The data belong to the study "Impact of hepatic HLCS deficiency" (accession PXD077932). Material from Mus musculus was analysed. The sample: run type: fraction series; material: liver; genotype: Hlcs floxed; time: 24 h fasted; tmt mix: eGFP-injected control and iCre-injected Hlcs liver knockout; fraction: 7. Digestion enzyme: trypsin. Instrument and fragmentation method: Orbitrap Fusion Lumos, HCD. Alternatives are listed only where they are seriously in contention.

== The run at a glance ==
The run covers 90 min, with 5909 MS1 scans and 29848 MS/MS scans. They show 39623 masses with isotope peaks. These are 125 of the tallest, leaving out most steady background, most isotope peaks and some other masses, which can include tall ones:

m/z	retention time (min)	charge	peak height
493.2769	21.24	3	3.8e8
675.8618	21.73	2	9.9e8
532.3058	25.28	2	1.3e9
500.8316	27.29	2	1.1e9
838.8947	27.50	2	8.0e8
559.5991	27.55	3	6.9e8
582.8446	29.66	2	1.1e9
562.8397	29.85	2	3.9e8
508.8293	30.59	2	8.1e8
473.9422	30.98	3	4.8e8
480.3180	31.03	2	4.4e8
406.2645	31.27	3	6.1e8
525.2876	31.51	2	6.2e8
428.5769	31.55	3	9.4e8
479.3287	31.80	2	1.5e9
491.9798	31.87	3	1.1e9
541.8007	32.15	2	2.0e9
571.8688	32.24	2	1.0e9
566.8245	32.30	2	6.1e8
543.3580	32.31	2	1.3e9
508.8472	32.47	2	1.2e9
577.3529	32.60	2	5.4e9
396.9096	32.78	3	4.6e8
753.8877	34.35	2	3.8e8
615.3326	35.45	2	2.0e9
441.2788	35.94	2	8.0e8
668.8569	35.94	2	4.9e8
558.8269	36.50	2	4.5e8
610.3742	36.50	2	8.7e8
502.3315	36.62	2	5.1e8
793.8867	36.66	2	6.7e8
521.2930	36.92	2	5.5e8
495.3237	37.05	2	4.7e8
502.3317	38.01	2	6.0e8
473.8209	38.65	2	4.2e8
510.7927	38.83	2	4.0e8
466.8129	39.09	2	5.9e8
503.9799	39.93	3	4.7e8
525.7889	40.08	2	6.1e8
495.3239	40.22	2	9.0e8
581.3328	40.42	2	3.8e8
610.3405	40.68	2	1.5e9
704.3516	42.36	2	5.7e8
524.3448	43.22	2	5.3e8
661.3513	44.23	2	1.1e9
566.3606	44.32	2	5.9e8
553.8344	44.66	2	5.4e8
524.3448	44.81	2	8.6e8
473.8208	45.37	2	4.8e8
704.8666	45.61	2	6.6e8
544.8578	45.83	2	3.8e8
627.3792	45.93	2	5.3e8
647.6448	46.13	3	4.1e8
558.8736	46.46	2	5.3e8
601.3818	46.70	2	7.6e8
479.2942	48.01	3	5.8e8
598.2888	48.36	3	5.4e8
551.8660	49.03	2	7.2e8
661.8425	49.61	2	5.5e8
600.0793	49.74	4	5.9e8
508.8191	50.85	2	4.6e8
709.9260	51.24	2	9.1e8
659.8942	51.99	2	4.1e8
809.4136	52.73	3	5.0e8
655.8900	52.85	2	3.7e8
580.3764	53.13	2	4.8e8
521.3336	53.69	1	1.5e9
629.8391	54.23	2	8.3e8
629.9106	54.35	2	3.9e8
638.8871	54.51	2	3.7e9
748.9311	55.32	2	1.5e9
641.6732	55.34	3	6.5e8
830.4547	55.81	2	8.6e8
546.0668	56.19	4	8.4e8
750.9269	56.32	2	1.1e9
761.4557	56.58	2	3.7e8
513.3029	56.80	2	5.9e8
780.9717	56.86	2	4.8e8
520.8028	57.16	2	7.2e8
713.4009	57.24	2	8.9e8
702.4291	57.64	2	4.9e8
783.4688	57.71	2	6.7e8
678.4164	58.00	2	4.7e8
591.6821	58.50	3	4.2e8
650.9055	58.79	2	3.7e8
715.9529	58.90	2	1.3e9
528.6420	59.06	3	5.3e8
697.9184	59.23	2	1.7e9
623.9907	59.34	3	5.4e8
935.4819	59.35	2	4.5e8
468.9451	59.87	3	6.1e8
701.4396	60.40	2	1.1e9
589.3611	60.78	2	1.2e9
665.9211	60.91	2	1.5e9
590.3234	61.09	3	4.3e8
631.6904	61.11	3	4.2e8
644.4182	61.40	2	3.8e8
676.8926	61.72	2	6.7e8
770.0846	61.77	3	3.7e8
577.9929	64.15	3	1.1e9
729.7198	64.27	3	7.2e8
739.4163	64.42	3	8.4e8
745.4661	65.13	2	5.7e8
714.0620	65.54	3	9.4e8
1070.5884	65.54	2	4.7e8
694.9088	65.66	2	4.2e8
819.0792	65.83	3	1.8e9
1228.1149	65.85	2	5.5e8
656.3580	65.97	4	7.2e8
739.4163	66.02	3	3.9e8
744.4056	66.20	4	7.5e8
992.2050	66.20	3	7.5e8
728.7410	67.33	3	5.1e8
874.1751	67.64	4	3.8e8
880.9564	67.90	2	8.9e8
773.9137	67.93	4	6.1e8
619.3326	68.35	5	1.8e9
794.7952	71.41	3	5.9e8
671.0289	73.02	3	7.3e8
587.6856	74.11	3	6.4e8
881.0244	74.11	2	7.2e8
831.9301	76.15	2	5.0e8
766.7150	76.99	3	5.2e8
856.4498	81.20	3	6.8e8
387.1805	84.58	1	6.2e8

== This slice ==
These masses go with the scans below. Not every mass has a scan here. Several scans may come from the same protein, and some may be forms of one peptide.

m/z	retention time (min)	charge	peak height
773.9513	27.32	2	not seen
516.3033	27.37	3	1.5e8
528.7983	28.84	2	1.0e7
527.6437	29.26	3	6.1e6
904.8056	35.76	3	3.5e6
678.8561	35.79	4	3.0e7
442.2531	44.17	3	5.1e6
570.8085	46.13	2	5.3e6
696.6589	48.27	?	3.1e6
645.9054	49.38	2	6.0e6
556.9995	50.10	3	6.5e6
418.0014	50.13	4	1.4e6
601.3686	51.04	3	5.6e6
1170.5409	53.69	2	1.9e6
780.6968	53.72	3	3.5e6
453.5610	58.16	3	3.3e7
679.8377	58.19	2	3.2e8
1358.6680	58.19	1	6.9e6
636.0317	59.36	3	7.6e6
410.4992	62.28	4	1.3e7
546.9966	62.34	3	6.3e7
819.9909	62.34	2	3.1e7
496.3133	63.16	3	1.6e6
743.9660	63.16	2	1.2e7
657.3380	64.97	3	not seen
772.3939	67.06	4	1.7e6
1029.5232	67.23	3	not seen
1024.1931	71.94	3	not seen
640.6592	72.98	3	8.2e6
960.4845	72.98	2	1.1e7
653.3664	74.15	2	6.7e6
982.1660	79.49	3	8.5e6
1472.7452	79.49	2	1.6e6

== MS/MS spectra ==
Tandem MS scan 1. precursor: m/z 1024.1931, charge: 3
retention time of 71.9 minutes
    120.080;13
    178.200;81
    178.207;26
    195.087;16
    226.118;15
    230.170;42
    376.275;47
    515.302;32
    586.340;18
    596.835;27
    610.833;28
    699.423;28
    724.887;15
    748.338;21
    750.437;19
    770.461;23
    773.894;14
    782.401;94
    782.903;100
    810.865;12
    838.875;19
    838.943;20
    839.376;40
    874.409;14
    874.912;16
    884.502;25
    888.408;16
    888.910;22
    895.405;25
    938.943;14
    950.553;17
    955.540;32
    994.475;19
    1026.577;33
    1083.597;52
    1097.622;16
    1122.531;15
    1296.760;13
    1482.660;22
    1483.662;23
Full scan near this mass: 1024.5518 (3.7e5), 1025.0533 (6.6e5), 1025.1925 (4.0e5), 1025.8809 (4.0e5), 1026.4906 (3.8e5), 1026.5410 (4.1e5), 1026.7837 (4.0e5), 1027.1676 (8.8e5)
Peptide: [+229.1629]-EMEEFVQSSGEHGVVVFSLGSMVK[+229.1629] (confidence 90%)
Assigned peaks: 376.28 -> y1 | 230.17 -> intact tag | 895.41 -> b5 | 1483.66 -> b11 13C | 1482.66 -> b11 | 888.91 -> b14++ 13C | 748.34 -> b4 | 750.44 -> y5 | 994.48 -> b6 | 838.88 -> b13++ | 950.55 -> y7 | 1097.62 -> y8 | 888.41 -> b14++ | 1122.53 -> b7 | 120.08 -> F immonium

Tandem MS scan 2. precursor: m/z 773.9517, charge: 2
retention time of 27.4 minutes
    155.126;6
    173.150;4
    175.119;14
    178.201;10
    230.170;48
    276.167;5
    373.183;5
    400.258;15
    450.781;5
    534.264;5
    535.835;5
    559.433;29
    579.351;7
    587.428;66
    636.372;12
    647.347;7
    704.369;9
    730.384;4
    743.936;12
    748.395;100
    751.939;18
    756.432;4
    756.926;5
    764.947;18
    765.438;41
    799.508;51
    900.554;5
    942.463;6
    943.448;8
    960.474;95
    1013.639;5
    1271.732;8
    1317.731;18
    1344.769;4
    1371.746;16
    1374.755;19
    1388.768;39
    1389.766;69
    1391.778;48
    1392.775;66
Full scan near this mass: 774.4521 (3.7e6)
Peptide: [+229.1629]-K[+229.1629]PDTLGSNTR (confidence 99%)
Assigned peaks: 748.40 -> y7 | 960.47 -> y9 | 587.43 -> b1 | 799.51 -> b3 | 230.17 -> intact tag | 765.44 -> precursor-NH3++ | 559.43 -> a1 | 764.95 -> precursor-H2O++ | 175.12 -> y1 | 636.37 -> b8++ | 943.45 -> y9-NH3 | 1271.73 -> b8 | 647.35 -> y6 | 579.35 -> b7++ | 942.46 -> y9-H2O | 1013.64 -> b5 | 534.26 -> y5 | 900.55 -> b4 | 535.84 -> b6++ | 373.18 -> y3-NH3 | 276.17 -> y2 | 730.38 -> y7-H2O

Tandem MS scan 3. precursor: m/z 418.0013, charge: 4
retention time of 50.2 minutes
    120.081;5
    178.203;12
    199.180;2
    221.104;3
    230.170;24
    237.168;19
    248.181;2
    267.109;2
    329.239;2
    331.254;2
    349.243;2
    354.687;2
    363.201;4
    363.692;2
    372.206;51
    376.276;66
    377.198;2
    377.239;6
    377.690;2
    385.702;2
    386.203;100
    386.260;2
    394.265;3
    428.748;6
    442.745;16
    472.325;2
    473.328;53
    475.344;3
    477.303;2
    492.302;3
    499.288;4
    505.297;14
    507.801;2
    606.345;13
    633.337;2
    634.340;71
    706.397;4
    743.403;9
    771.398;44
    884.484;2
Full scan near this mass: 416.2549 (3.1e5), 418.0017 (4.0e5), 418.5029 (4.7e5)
Peptide: [+229.1629]-FQEHIIQAPK[+229.1629] (confidence 99%)
Assigned peaks: 386.20 -> b4++ | 634.34 -> b3 | 376.28 -> y1 | 473.33 -> y2 | 771.40 -> b4 | 230.17 -> intact tag | 237.17 -> y2++ | 442.75 -> b5++ | 505.30 -> b2 | 606.35 -> a3 | 743.40 -> a4 | 377.24 -> b1 | 120.08 -> F immonium | 499.29 -> b6++ | 884.48 -> b5 | 267.11 -> internal EH | 349.24 -> a1 | 477.30 -> a2 | 377.20 -> b4-H2O++ | 377.69 -> b4-NH3++

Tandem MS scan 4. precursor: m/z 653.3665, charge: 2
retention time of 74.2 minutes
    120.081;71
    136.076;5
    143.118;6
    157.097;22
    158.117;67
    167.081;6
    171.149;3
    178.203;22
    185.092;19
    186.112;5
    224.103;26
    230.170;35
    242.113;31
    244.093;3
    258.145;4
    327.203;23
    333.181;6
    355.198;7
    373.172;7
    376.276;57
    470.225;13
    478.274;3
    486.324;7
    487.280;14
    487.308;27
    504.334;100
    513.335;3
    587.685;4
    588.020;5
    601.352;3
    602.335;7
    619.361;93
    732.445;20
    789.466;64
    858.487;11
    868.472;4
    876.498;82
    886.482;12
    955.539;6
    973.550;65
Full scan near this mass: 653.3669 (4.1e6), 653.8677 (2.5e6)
Peptide: unassigned

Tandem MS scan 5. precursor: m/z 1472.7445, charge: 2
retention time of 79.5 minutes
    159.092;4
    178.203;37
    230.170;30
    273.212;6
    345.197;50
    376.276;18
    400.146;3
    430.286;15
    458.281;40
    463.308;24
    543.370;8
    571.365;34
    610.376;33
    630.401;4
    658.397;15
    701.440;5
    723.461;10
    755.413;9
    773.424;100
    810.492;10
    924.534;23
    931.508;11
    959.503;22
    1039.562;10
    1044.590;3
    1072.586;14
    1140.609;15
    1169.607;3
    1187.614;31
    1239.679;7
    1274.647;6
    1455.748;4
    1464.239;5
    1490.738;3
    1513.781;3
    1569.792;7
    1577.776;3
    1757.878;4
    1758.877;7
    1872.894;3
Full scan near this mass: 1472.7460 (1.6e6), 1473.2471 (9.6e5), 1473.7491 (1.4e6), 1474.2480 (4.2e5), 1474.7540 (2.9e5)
Peptide: [+229.1629]-DLLSDWLDSTGGSEVTDNSIFSK[+229.1629] (confidence 99%)
Assigned peaks: 773.42 -> b5 | 345.20 -> b1 | 458.28 -> b2 | 571.37 -> b3 | 610.38 -> y3 | 1187.61 -> b8 | 230.17 -> intact tag | 463.31 -> y2 | 924.53 -> y6 | 959.50 -> b6 | 376.28 -> y1 | 658.40 -> b4 | 1140.61 -> y8 | 430.29 -> a2 | 1072.59 -> b7 | 931.51 -> a6 | 723.46 -> y4 | 1039.56 -> y7 | 810.49 -> y5 | 755.41 -> b5-H2O | 543.37 -> a3 | 1569.79 -> y13 | 1758.88 -> y15 13C | 1239.68 -> y9 | 1274.65 -> b9 | 1464.24 -> precursor-NH3++ | 159.09 -> W immonium | 1757.88 -> y15 | 630.40 -> a4 | 1455.75 -> y11 | 1169.61 -> b8-H2O | 1044.59 -> a7 | 1872.89 -> y16

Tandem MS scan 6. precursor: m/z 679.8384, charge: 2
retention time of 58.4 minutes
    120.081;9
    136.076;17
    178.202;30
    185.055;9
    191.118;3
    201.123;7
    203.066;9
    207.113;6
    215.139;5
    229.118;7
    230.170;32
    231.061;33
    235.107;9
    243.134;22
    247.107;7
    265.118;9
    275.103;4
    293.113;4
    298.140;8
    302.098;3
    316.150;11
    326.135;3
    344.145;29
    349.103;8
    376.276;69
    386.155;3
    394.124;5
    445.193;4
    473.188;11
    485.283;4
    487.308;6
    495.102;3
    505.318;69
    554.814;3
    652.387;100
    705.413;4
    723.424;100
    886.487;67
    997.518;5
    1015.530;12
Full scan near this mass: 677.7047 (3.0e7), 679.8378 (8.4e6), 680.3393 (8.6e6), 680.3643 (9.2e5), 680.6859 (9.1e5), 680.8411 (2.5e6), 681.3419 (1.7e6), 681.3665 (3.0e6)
Peptide: DDLEYAFEK[+229.1629] (confidence 99%)
Assigned peaks: 652.39 -> y3 | 723.42 -> y4 | 505.32 -> y2 | 376.28 -> y1 | 886.49 -> y5 | 231.06 -> b2 | 230.17 -> intact tag | 344.15 -> b3 | 243.13 -> internal LE | 136.08 -> Y immonium | 1015.53 -> y6 | 316.15 -> a3 | 473.19 -> b4 | 265.12 -> internal EY-CO | 120.08 -> F immonium | 203.07 -> a2 | 235.11 -> internal YA | 201.12 -> internal DL-CO | 229.12 -> internal DL | 207.11 -> internal YA-CO | 487.31 -> y2-H2O | 997.52 -> y6-H2O | 215.14 -> internal LE-CO | 293.11 -> internal EY | 275.10 -> internal EY-H2O | 705.41 -> y4-H2O | 445.19 -> a4 | 326.14 -> b3-H2O

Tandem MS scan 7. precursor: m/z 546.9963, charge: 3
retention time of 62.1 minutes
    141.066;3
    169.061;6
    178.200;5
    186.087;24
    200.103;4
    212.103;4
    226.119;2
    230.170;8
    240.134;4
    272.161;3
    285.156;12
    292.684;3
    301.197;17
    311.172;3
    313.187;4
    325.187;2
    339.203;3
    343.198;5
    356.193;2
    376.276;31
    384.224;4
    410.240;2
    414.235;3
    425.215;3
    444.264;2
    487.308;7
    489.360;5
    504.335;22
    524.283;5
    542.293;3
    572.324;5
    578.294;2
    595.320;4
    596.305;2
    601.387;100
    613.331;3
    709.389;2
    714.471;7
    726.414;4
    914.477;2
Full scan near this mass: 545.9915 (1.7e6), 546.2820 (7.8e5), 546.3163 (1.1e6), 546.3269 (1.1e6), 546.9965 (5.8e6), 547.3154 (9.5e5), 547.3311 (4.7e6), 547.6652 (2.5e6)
Peptide: ANVVASALAQIPQK[+229.1629] (confidence 99%)
Assigned peaks: 601.39 -> y3 | 376.28 -> y1 | 186.09 -> b2 | 504.34 -> y2 | 301.20 -> y3++ | 285.16 -> b3 | 230.17 -> intact tag | 487.31 -> y2-NH3 | 714.47 -> y4 | 169.06 -> b2-NH3 | 343.20 -> internal ASAL | 524.28 -> b6-H2O | 200.10 -> internal AQ | 595.32 -> b7-H2O | 384.22 -> b4 | 313.19 -> internal NVV | 726.41 -> b8 | 613.33 -> b7 | 339.20 -> internal QIP | 292.68 -> y3-NH3++ | 542.29 -> b6 | 272.16 -> internal SAL | 410.24 -> internal AQIP | 596.31 -> b7-NH3 | 226.12 -> internal PQ | 709.39 -> b8-NH3

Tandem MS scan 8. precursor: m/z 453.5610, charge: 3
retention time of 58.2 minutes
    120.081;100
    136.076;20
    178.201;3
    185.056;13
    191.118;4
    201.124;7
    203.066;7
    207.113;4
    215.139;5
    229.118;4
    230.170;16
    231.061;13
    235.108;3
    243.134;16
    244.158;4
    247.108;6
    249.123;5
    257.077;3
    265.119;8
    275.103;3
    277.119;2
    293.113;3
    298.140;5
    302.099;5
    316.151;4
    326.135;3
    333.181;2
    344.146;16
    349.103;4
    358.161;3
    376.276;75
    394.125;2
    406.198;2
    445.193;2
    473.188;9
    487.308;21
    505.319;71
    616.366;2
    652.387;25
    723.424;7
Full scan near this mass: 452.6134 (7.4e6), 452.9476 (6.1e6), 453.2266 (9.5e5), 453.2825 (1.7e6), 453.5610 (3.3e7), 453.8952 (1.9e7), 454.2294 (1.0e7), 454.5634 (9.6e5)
Same neutral mass as scan 6, in a different charge state and at about the same time. Recurring here: scan 6's b2, b3, b4, y1, y2, y3 and y4.
Peptide: DDLEYAFEK[+229.1629] (confidence 99%)
Assigned peaks: 120.08 -> F immonium | 376.28 -> y1 | 505.32 -> y2 | 652.39 -> y3 | 487.31 -> y2-H2O | 136.08 -> Y immonium | 344.15 -> b3 | 230.17 -> intact tag | 243.13 -> internal LE | 231.06 -> b2 | 473.19 -> b4 | 265.12 -> internal EY-CO | 203.07 -> a2 | 723.42 -> y4 | 201.12 -> internal DL-CO | 215.14 -> internal LE-CO | 249.12 -> internal FE-CO | 244.16 -> y2-H2O++ | 207.11 -> internal YA-CO | 229.12 -> internal DL | 316.15 -> a3 | 235.11 -> internal YA | 275.10 -> internal EY-H2O | 358.16 -> internal DLE | 293.11 -> internal EY | 326.14 -> b3-H2O | 406.20 -> internal LEY | 277.12 -> internal FE | 445.19 -> a4

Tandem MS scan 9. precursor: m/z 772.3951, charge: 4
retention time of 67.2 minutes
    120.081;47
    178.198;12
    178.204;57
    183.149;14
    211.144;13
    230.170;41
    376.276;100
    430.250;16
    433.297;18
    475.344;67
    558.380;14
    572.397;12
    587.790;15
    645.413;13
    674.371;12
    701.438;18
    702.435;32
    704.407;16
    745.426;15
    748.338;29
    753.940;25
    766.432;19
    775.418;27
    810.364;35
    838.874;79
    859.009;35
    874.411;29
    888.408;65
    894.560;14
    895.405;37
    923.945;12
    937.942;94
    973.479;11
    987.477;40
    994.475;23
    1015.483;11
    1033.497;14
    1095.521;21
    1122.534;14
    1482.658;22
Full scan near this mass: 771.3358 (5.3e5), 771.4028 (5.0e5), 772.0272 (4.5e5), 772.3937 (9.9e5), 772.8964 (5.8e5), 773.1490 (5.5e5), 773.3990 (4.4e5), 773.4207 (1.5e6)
Against scan 1, the neutral mass is about 15.99 Da heavier. Recurring here: that scan's b4, b5, b6, b7, b11, b13++, b14++ and y1. Shifted by that mass: scan 1's y5 to 766.43.
Peptide: [+229.1629]-EMEEFVQSSGEHGVVVFSLGSM[+15.9949]VK[+229.1629] (confidence 99%)
Assigned peaks: 376.28 -> y1 | 937.94 -> b15++ | 838.87 -> b13++ | 475.34 -> y2 | 888.41 -> b14++ | 120.08 -> F immonium | 230.17 -> intact tag | 987.48 -> b16++ | 895.41 -> b5 | 810.36 -> b12++ | 702.44 -> y5-CH4SO | 748.34 -> b4 | 994.48 -> b6 | 1482.66 -> b11 | 1095.52 -> b18-H2O++ | 766.43 -> y5 | 1122.53 -> b7 | 558.38 -> y3-CH4SO | 645.41 -> y4-CH4SO

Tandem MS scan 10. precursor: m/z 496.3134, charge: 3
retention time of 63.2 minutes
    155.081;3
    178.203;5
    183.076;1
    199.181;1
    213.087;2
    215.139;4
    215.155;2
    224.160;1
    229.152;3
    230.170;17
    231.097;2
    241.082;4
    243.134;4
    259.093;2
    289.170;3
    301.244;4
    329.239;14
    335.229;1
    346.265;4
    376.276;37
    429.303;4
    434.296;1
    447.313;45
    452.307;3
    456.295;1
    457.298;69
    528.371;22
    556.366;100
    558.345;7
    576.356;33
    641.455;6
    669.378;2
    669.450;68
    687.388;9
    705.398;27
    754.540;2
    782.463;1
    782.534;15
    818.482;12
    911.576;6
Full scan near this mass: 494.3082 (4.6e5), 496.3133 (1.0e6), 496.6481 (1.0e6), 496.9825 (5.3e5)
Peptide: [+229.1629]-VQVLLEEAK[+229.1629] (confidence 99%)
Assigned peaks: 556.37 -> b3 | 457.30 -> b2 | 669.45 -> b4 | 447.31 -> y2 | 376.28 -> y1 | 576.36 -> y3 | 705.40 -> y4 | 528.37 -> a3 | 230.17 -> intact tag | 782.53 -> b5 | 329.24 -> b1 | 818.48 -> y5 | 687.39 -> y4-H2O | 558.35 -> y3-H2O | 911.58 -> b6 | 641.46 -> a4 | 243.13 -> internal LE | 241.08 -> internal EE-H2O | 301.24 -> a1 | 215.14 -> internal LE-CO | 429.30 -> a2 | 754.54 -> a5 | 259.09 -> internal EE | 231.10 -> internal EE-CO | 224.16 -> y2++

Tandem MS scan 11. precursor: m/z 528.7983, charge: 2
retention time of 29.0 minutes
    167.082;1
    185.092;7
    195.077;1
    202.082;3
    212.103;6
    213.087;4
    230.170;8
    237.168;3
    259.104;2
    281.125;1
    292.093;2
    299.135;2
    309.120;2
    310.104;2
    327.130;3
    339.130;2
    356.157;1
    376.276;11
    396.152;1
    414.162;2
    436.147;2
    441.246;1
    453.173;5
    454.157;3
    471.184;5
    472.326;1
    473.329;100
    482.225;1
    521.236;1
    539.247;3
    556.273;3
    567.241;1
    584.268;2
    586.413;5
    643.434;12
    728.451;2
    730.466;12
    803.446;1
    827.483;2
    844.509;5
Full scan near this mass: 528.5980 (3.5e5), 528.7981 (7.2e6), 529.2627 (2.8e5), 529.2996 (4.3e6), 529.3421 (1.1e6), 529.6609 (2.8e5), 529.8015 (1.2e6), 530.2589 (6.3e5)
Peptide: DPNSGLPK[+229.1629] (confidence 99%)
Assigned peaks: 473.33 -> y2 | 643.43 -> y4 | 730.47 -> y5 | 376.28 -> y1 | 230.17 -> intact tag | 185.09 -> a2 | 212.10 -> internal PN | 471.18 -> b5 | 844.51 -> y6 | 453.17 -> b5-H2O | 586.41 -> y3 | 213.09 -> b2 | 454.16 -> b5-NH3 | 202.08 -> internal NS | 556.27 -> a6 | 327.13 -> b3 | 259.10 -> internal NSG | 309.12 -> b3-H2O | 299.14 -> a3 | 414.16 -> b4 | 827.48 -> y6-NH3 | 584.27 -> b6 | 310.10 -> b3-NH3 | 396.15 -> b4-H2O | 567.24 -> b6-NH3 | 356.16 -> internal PNSG | 195.08 -> b2-H2O

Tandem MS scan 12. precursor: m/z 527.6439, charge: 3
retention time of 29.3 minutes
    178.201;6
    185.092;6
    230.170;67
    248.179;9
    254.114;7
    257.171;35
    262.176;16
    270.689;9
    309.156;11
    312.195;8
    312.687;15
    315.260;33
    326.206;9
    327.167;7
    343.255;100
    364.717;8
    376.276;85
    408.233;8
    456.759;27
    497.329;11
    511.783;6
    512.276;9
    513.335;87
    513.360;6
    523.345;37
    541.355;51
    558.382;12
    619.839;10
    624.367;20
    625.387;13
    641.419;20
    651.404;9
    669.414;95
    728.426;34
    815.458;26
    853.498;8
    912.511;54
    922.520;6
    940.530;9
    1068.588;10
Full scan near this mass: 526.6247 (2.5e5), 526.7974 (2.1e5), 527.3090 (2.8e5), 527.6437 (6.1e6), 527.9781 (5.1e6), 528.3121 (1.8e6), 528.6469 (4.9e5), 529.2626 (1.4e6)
Peptide: [+229.1629]-IPTQPSSQHK[+229.1629] (confidence 99%)
Assigned peaks: 343.26 -> b1 | 669.41 -> b4 | 513.34 -> y2 | 376.28 -> y1 | 230.17 -> intact tag | 912.51 -> y6 | 541.36 -> b3 | 523.35 -> b3-H2O | 257.17 -> y2++ | 728.43 -> y4 | 315.26 -> a1 | 456.76 -> y6++ | 815.46 -> y5 | 641.42 -> a4 | 624.37 -> y3-NH3 | 312.69 -> y3-NH3++ | 309.16 -> internal PTQ-H2O | 1068.59 -> b8 | 619.84 -> y9++ | 940.53 -> b7 | 651.40 -> b4-H2O | 512.28 -> y7-NH3++ | 364.72 -> y4++ | 853.50 -> b6 | 408.23 -> y5++ | 327.17 -> internal PTQ | 513.36 -> a3 | 185.09 -> internal PS | 511.78 -> y7-H2O++ | 922.52 -> b7-H2O

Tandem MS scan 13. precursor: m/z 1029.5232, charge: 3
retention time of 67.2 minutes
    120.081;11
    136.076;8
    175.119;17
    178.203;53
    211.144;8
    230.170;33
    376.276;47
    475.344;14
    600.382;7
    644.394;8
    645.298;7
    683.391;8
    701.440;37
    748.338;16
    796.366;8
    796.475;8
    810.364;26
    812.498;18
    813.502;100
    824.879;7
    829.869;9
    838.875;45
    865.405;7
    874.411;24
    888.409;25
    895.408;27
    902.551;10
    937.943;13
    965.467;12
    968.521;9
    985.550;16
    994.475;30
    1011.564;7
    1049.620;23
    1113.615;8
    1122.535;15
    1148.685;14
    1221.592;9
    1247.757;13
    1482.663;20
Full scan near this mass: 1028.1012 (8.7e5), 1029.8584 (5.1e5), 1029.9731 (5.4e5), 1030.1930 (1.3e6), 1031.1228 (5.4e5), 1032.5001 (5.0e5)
The same neutral mass as scan 9, in a different charge state and at about the same time. Shared peaks include that scan's b7, b11, b12++, b13++, b14++, b15++, y1 and y2.
Peptide: [+229.1629]-EMEEFVQSSGEHGVVVFSLGSM[+15.9949]VK[+229.1629] (confidence 99%)
Assigned peaks: 376.28 -> y1 | 838.88 -> b13++ | 230.17 -> intact tag | 994.48 -> b6 | 895.41 -> b5 | 810.36 -> b12++ | 888.41 -> b14++ | 1049.62 -> y8-CH4SO | 1482.66 -> b11 | 748.34 -> b4 | 1122.54 -> b7 | 475.34 -> y2 | 1148.69 -> y9-CH4SO | 1247.76 -> y10-CH4SO | 937.94 -> b15++ | 120.08 -> F immonium | 902.55 -> y7-CH4SO | 829.87 -> b13-H2O++ | 1113.62 -> y8

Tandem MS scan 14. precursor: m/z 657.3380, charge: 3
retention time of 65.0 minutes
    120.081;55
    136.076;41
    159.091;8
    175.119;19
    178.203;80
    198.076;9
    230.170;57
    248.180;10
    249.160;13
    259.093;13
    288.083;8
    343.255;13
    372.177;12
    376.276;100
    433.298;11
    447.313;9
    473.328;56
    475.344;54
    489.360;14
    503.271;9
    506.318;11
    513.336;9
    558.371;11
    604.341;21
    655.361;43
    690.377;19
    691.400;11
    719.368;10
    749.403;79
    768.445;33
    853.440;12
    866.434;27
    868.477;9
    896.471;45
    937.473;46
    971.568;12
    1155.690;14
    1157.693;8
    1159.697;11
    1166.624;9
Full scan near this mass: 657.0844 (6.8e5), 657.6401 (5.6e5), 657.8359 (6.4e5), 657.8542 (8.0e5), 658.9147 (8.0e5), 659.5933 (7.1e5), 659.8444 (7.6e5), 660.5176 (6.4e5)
Peptide: [+229.1629]-LYQDFHAFDLSGATR (confidence 99%)
Assigned peaks: 749.40 -> b4 | 230.17 -> intact tag | 120.08 -> F immonium | 937.47 -> y9 | 896.47 -> b5 | 136.08 -> Y immonium | 866.43 -> y8 | 604.34 -> y6 | 175.12 -> y1 | 343.26 -> b1 | 506.32 -> b2 | 719.37 -> y7 | 868.48 -> a5

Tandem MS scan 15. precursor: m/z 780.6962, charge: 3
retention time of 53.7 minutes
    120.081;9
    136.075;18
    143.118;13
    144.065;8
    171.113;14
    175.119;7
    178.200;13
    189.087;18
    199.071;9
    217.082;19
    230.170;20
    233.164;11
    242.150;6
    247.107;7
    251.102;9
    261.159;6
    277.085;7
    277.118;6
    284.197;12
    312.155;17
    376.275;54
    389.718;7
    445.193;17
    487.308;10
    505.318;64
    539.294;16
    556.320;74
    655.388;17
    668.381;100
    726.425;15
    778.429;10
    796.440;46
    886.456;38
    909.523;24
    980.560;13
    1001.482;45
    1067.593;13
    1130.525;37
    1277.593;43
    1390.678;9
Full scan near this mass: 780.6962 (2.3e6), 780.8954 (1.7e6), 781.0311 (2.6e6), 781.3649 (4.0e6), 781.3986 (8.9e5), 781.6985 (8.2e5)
Peptide: DTLDYSSNTM[+15.9949]ESALQYEK[+229.1629] (confidence 99%)
Assigned peaks: 668.38 -> y3 | 505.32 -> y2 | 376.28 -> y1 | 796.44 -> y4 | 909.52 -> y5 | 230.17 -> intact tag | 217.08 -> b2 | 136.08 -> Y immonium | 189.09 -> a2 | 445.19 -> b4 | 312.16 -> b3-H2O | 980.56 -> y6 | 1067.59 -> y7 | 778.43 -> y4-H2O | 487.31 -> y2-H2O | 199.07 -> b2-H2O | 251.10 -> internal YS | 277.09 -> internal M[+15.9949]E | 389.72 -> y4-H2O++ | 242.15 -> internal LQ

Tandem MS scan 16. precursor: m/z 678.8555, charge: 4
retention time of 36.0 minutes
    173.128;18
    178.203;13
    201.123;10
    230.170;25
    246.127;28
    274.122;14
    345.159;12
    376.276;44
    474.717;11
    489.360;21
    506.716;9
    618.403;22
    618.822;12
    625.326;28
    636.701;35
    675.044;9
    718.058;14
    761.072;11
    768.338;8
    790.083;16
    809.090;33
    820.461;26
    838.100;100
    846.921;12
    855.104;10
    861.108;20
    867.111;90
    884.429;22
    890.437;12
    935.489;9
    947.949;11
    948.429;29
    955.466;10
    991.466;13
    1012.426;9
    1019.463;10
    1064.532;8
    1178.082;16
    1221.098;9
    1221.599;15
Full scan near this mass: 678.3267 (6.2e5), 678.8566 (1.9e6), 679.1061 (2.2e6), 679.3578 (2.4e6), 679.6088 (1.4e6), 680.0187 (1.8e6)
Peptide: LSSGSEEDK[+229.1629]K[+229.1629]EEDSDEIK[+229.1629] (confidence 99%)
Assigned peaks: 838.10 -> y16+++ | 867.11 -> y17+++ | 376.28 -> y1 | 636.70 -> y10+++ | 809.09 -> y15+++ | 820.46 -> y5 | 230.17 -> intact tag | 618.40 -> y3 | 489.36 -> y2 | 173.13 -> a2 | 790.08 -> y14+++ | 718.06 -> y12+++ | 761.07 -> y13+++ | 201.12 -> b2 | 675.04 -> y11+++ | 935.49 -> y6 | 1064.53 -> y7

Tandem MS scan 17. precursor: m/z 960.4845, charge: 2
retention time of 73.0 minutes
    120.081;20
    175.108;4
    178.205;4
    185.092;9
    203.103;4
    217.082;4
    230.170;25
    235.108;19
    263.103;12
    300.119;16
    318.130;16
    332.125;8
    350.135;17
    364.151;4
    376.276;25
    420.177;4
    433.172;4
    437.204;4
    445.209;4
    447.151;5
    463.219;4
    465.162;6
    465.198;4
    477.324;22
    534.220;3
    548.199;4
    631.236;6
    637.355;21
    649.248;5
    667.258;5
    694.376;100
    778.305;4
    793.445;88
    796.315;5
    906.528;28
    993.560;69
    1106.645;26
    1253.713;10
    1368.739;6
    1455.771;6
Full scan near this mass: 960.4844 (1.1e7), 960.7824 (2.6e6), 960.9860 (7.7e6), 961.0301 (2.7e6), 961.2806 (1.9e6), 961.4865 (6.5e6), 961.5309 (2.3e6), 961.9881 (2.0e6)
Peptide: TTDFSDFLSIVGC[+57.0215]TK[+229.1629] (confidence 99%)
Assigned peaks: 694.38 -> y4 | 793.45 -> y5 | 993.56 -> y7 | 906.53 -> y6 | 1106.65 -> y8 | 230.17 -> intact tag | 376.28 -> y1 | 477.32 -> y2 | 637.36 -> y3 | 120.08 -> F immonium | 235.11 -> internal FS | 350.14 -> internal DFS | 318.13 -> b3 | 300.12 -> b3-H2O | 263.10 -> internal DF | 1253.71 -> y9 | 185.09 -> b2-H2O | 332.13 -> internal DFS-H2O | 465.16 -> internal DFSD | 1368.74 -> y10 | 1455.77 -> y11 | 649.25 -> b6-H2O | 796.32 -> b7-H2O | 667.26 -> b6 | 203.10 -> b2 | 437.20 -> a4 | 465.20 -> b4 | 364.15 -> internal TDF | 175.11 -> a2 | 217.08 -> internal TD | 463.22 -> internal SDFL | 534.22 -> b5-H2O

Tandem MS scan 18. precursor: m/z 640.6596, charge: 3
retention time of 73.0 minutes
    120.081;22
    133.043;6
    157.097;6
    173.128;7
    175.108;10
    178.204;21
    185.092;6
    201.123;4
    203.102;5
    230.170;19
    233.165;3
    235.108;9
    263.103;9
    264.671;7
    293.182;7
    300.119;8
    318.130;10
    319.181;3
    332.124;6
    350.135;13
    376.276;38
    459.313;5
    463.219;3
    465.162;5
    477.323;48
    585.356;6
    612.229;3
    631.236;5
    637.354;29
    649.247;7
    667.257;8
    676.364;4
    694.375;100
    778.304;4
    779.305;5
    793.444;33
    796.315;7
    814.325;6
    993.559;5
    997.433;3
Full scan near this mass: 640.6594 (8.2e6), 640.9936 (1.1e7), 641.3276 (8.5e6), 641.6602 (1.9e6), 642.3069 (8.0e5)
Same neutral mass as scan 17, at another charge and at about the same time. The peaks in common include that scan's b3, b6, y1, y2, y3, y4, y5 and y7.
Peptide: TTDFSDFLSIVGC[+57.0215]TK[+229.1629] (confidence 99%)
Assigned peaks: 694.38 -> y4 | 477.32 -> y2 | 376.28 -> y1 | 793.44 -> y5 | 637.35 -> y3 | 120.08 -> F immonium | 230.17 -> intact tag | 350.14 -> internal DFS | 318.13 -> b3 | 175.11 -> a2 | 235.11 -> internal FS | 263.10 -> internal DF | 667.26 -> b6 | 300.12 -> b3-H2O | 173.13 -> internal LS-CO | 796.32 -> b7-H2O | 649.25 -> b6-H2O | 157.10 -> internal VG | 185.09 -> b2-H2O | 332.12 -> internal DFS-H2O | 133.04 -> C(cam) immonium | 814.33 -> b7 | 459.31 -> y2-H2O | 465.16 -> internal DFSD | 203.10 -> b2 | 993.56 -> y7 | 201.12 -> internal LS | 676.36 -> y4-H2O | 463.22 -> internal SDFL | 319.18 -> y3++

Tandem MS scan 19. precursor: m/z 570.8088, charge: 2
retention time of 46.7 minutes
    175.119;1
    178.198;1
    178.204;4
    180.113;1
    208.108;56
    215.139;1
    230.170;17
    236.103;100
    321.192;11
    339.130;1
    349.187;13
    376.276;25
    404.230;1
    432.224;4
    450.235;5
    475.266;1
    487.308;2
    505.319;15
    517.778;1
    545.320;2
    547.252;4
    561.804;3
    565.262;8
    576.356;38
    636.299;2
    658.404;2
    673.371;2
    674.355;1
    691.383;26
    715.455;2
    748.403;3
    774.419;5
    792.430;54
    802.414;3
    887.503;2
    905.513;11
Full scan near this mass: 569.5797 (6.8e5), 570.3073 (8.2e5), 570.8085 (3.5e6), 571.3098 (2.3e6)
Peptide: no reliable match

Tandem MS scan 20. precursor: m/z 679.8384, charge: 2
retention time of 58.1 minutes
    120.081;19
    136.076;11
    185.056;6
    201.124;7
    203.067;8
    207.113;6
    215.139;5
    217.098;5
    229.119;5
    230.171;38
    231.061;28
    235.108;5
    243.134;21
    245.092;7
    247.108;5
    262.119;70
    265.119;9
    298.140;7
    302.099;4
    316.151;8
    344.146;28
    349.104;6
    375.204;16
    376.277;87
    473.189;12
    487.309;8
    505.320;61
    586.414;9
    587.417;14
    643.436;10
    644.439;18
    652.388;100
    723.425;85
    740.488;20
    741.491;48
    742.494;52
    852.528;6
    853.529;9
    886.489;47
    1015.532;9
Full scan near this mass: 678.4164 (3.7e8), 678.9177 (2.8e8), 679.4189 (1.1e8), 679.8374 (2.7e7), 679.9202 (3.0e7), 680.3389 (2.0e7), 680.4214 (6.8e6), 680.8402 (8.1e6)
The same precursor as scan 6 and at about the same time. The peaks in common include scan 6's b3, b4, y1, y2, y3, y4, y5 and y6.
Peptide: DDLEYAFEK[+229.1629] (confidence 99%)
Assigned peaks: 652.39 -> y3 | 376.28 -> y1 | 723.43 -> y4 | 505.32 -> y2 | 886.49 -> y5 | 230.17 -> intact tag | 231.06 -> b2 | 344.15 -> b3 | 243.13 -> internal LE | 120.08 -> F immonium | 473.19 -> b4 | 136.08 -> Y immonium | 1015.53 -> y6 | 487.31 -> y2-H2O | 203.07 -> a2 | 316.15 -> a3 | 201.12 -> internal DL-CO | 207.11 -> internal YA-CO | 235.11 -> internal YA | 215.14 -> internal LE-CO | 229.12 -> internal DL

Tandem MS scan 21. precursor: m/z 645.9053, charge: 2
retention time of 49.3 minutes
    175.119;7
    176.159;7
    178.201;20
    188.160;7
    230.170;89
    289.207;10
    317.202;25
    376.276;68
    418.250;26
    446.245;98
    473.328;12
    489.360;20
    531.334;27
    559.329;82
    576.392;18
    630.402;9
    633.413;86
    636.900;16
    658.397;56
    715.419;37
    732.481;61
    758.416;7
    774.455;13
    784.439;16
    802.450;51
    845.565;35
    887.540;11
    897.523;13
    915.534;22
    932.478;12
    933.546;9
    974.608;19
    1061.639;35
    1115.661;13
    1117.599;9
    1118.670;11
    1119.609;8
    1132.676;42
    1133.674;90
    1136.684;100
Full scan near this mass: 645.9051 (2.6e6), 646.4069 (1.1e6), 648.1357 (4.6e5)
Peptide: [+229.1629]-SEIVGSIK[+229.1629] (confidence 99%)
Assigned peaks: 446.25 -> b2 | 230.17 -> intact tag | 633.41 -> y4 | 559.33 -> b3 | 376.28 -> y1 | 732.48 -> y5 | 658.40 -> b4 | 802.45 -> b6 | 715.42 -> b5 | 845.57 -> y6 | 531.33 -> a3 | 418.25 -> a2 | 317.20 -> b1 | 915.53 -> b7 | 489.36 -> y2 | 974.61 -> y7 | 576.39 -> y3 | 636.90 -> precursor-H2O++ | 784.44 -> b6-H2O | 774.46 -> a6 | 897.52 -> b7-H2O | 887.54 -> a7 | 289.21 -> a1 | 630.40 -> a4

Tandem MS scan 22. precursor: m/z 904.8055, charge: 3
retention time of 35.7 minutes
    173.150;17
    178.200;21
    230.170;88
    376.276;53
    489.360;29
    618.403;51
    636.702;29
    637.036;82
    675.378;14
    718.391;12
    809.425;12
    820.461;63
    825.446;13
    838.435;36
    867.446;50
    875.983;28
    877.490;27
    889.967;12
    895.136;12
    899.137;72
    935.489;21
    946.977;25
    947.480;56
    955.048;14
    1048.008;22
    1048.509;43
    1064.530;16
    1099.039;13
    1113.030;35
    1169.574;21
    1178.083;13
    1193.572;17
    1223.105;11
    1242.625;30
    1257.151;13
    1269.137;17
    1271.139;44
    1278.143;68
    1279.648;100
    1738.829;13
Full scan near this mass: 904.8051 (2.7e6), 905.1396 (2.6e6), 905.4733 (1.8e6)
The same neutral mass as scan 16, at another charge and at about the same time. Shared peaks include scan 16's y1, y2, y3, y5, y6 and y7.
Peptide: LSSGSEEDK[+229.1629]K[+229.1629]EEDSDEIK[+229.1629] (confidence 90%)
Assigned peaks: 230.17 -> intact tag | 899.14 -> precursor-NH3+++ | 820.46 -> y5 | 947.48 -> b13++ 13C | 376.28 -> y1 | 618.40 -> y3 | 1048.51 -> b15++ 13C | 489.36 -> y2 | 946.98 -> b13++ | 1048.01 -> b15++ | 935.49 -> y6 | 1193.57 -> y8 | 1064.53 -> y7

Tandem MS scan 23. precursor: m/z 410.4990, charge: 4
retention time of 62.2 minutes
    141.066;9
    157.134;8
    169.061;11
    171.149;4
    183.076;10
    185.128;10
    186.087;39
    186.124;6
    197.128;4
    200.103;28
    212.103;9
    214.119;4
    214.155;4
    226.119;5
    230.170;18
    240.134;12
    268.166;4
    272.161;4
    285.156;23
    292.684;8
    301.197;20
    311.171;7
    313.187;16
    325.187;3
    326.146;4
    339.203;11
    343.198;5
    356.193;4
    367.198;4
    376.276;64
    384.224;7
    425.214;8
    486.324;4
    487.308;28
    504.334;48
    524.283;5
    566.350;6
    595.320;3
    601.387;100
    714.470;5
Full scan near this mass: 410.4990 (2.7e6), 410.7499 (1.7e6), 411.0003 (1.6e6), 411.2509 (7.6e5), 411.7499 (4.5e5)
The same neutral mass as scan 7, in a different charge state and at about the same time. Recurring here: scan 7's b2, b3, b4, y1, y2, y3, y3++ and y4.
Peptide: ANVVASALAQIPQK[+229.1629] (confidence 99%)
Assigned peaks: 601.39 -> y3 | 376.28 -> y1 | 504.33 -> y2 | 186.09 -> b2 | 200.10 -> internal AQ | 487.31 -> y2-NH3 | 285.16 -> b3 | 301.20 -> y3++ | 230.17 -> intact tag | 313.19 -> internal NVV | 339.20 -> internal QIP | 169.06 -> b2-NH3 | 185.13 -> internal AL | 292.68 -> y3-NH3++ | 157.13 -> internal AL-CO | 384.22 -> b4 | 186.12 -> internal NV-CO | 524.28 -> b6-H2O | 714.47 -> y4 | 343.20 -> internal ASAL | 226.12 -> internal PQ | 272.16 -> internal SAL | 367.20 -> b4-NH3 | 486.32 -> y2-H2O | 214.12 -> internal NV | 595.32 -> b7-H2O

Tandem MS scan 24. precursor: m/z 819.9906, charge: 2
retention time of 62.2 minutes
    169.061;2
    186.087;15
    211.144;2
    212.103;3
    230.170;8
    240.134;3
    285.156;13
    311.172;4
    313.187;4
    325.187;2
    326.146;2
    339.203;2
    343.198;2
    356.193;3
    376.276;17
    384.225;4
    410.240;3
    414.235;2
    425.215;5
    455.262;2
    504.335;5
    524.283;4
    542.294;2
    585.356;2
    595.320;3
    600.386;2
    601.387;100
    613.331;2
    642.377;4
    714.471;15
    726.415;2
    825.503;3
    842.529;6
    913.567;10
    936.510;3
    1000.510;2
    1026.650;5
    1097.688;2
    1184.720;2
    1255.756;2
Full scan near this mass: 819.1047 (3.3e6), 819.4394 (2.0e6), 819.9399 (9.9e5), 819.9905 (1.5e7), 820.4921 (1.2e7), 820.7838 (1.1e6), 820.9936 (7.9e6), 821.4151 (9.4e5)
Same neutral mass as scan 23, at another charge and at about the same time. Recurring here: that scan's b2, b3, b4, y1, y2, y3 and y4.
Peptide: ANVVASALAQIPQK[+229.1629] (confidence 99%)
Assigned peaks: 601.39 -> y3 | 376.28 -> y1 | 186.09 -> b2 | 714.47 -> y4 | 285.16 -> b3 | 913.57 -> y6 | 230.17 -> intact tag | 842.53 -> y5 | 1026.65 -> y7 | 504.34 -> y2 | 384.23 -> b4 | 524.28 -> b6-H2O | 313.19 -> internal NVV | 825.50 -> y5-NH3 | 595.32 -> b7-H2O | 410.24 -> internal AQIP | 339.20 -> internal QIP | 343.20 -> internal ASAL | 1184.72 -> y9 | 455.26 -> b5 | 542.29 -> b6 | 169.06 -> b2-NH3 | 613.33 -> b7 | 726.42 -> b8 | 211.14 -> internal IP | 1255.76 -> y10 | 1097.69 -> y8

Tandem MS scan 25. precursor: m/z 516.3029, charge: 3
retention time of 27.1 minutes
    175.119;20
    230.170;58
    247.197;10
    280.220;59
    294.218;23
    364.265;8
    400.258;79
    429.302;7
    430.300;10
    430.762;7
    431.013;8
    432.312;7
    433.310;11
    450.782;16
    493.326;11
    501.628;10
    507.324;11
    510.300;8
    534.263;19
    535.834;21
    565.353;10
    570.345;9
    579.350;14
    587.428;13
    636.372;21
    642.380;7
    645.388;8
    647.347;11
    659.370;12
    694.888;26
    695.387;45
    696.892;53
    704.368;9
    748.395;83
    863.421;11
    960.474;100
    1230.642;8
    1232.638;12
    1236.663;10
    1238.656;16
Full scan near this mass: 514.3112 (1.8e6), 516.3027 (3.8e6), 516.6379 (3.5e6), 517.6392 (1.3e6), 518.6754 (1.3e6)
The same neutral mass as scan 2, at another charge and at about the same time. Recurring here: scan 2's b6++, b7++, b8++, y1, y5, y6, y7 and y9.
Peptide: [+229.1629]-K[+229.1629]PDTLGSNTR (confidence 99%)
Assigned peaks: 960.47 -> y9 | 748.40 -> y7 | 400.26 -> b3++ | 230.17 -> intact tag | 294.22 -> b1++ | 535.83 -> b6++ | 636.37 -> b8++ | 175.12 -> y1 | 534.26 -> y5 | 450.78 -> b4++ | 579.35 -> b7++ | 587.43 -> b1 | 647.35 -> y6 | 863.42 -> y8 | 507.32 -> b5++ | 570.35 -> b7-H2O++ | 510.30 -> precursor-H2O+++

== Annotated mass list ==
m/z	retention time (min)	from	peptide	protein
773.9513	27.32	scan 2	[+229.1629]-K[+229.1629]PDTLGSNTR	Ugt2b1
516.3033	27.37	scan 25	[+229.1629]-K[+229.1629]PDTLGSNTR	Ugt2b1
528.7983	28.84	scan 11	DPNSGLPK[+229.1629]	Dbnl
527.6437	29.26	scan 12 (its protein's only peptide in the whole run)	[+229.1629]-IPTQPSSQHK[+229.1629]	Gorasp1 (rests on one peptide)
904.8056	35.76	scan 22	LSSGSEEDK[+229.1629]K[+229.1629]EEDSDEIK[+229.1629]	Chordc1
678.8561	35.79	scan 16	LSSGSEEDK[+229.1629]K[+229.1629]EEDSDEIK[+229.1629]	Chordc1
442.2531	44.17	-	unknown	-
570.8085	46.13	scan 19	unknown	-
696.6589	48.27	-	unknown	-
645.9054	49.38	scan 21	[+229.1629]-SEIVGSIK[+229.1629]	Ap1m1
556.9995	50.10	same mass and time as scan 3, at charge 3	[+229.1629]-FQEHIIQAPK[+229.1629]	Chordc1
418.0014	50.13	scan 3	[+229.1629]-FQEHIIQAPK[+229.1629]	Chordc1
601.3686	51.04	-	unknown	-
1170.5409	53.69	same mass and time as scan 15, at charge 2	DTLDYSSNTM[+15.9949]ESALQYEK[+229.1629]	Cars1
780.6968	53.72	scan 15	DTLDYSSNTM[+15.9949]ESALQYEK[+229.1629]	Cars1
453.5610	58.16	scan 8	DDLEYAFEK[+229.1629]	Ugt2b1
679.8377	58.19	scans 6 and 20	DDLEYAFEK[+229.1629]	Ugt2b1
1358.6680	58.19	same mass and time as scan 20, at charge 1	DDLEYAFEK[+229.1629]	Ugt2b1
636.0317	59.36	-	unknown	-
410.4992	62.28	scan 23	ANVVASALAQIPQK[+229.1629]	Ugt2b1
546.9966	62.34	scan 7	ANVVASALAQIPQK[+229.1629]	Ugt2b1
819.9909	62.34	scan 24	ANVVASALAQIPQK[+229.1629]	Ugt2b1
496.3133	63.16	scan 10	[+229.1629]-VQVLLEEAK[+229.1629]	Cars1
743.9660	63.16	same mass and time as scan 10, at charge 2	[+229.1629]-VQVLLEEAK[+229.1629]	Cars1
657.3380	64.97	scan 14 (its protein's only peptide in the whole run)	[+229.1629]-LYQDFHAFDLSGATR	Wdr73 (rests on one peptide)
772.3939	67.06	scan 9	[+229.1629]-EMEEFVQSSGEHGVVVFSLGSM[+15.9949]VK[+229.1629]	Ugt2b1
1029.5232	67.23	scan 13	[+229.1629]-EMEEFVQSSGEHGVVVFSLGSM[+15.9949]VK[+229.1629]	Ugt2b1
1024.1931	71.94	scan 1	[+229.1629]-EMEEFVQSSGEHGVVVFSLGSMVK[+229.1629]	Ugt2b1
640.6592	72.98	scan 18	TTDFSDFLSIVGC[+57.0215]TK[+229.1629]	Chordc1
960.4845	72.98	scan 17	TTDFSDFLSIVGC[+57.0215]TK[+229.1629]	Chordc1
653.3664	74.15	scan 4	unknown	-
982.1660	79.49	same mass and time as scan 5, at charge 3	[+229.1629]-DLLSDWLDSTGGSEVTDNSIFSK[+229.1629]	Cars1
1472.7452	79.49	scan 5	[+229.1629]-DLLSDWLDSTGGSEVTDNSIFSK[+229.1629]	Cars1

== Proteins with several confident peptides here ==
- Scans 1, 2, 6, 7, 8, 9, 13, 20, 23, 24 and 25: 4 peptides of UDP-glucuronosyltransferase (Ugt2b1, Q8R084). These scans cover residues 84-92, 292-315, 322-335 and 344-353 of its 529 residues.
- Scans 3, 16, 17, 18 and 22: 3 peptides of Cysteine and histidine-rich domain-containing protein 1 (Chordc1, Q9D1P4). These scans cover residues 47-61, 92-101 and 135-152 of its 331 residues.
- Scans 5, 10 and 15: 3 peptides of Cysteine--tRNA ligase, cytoplasmic (Cars1, Q9ER72). These scans cover residues 266-297 and 523-540 of its 831 residues.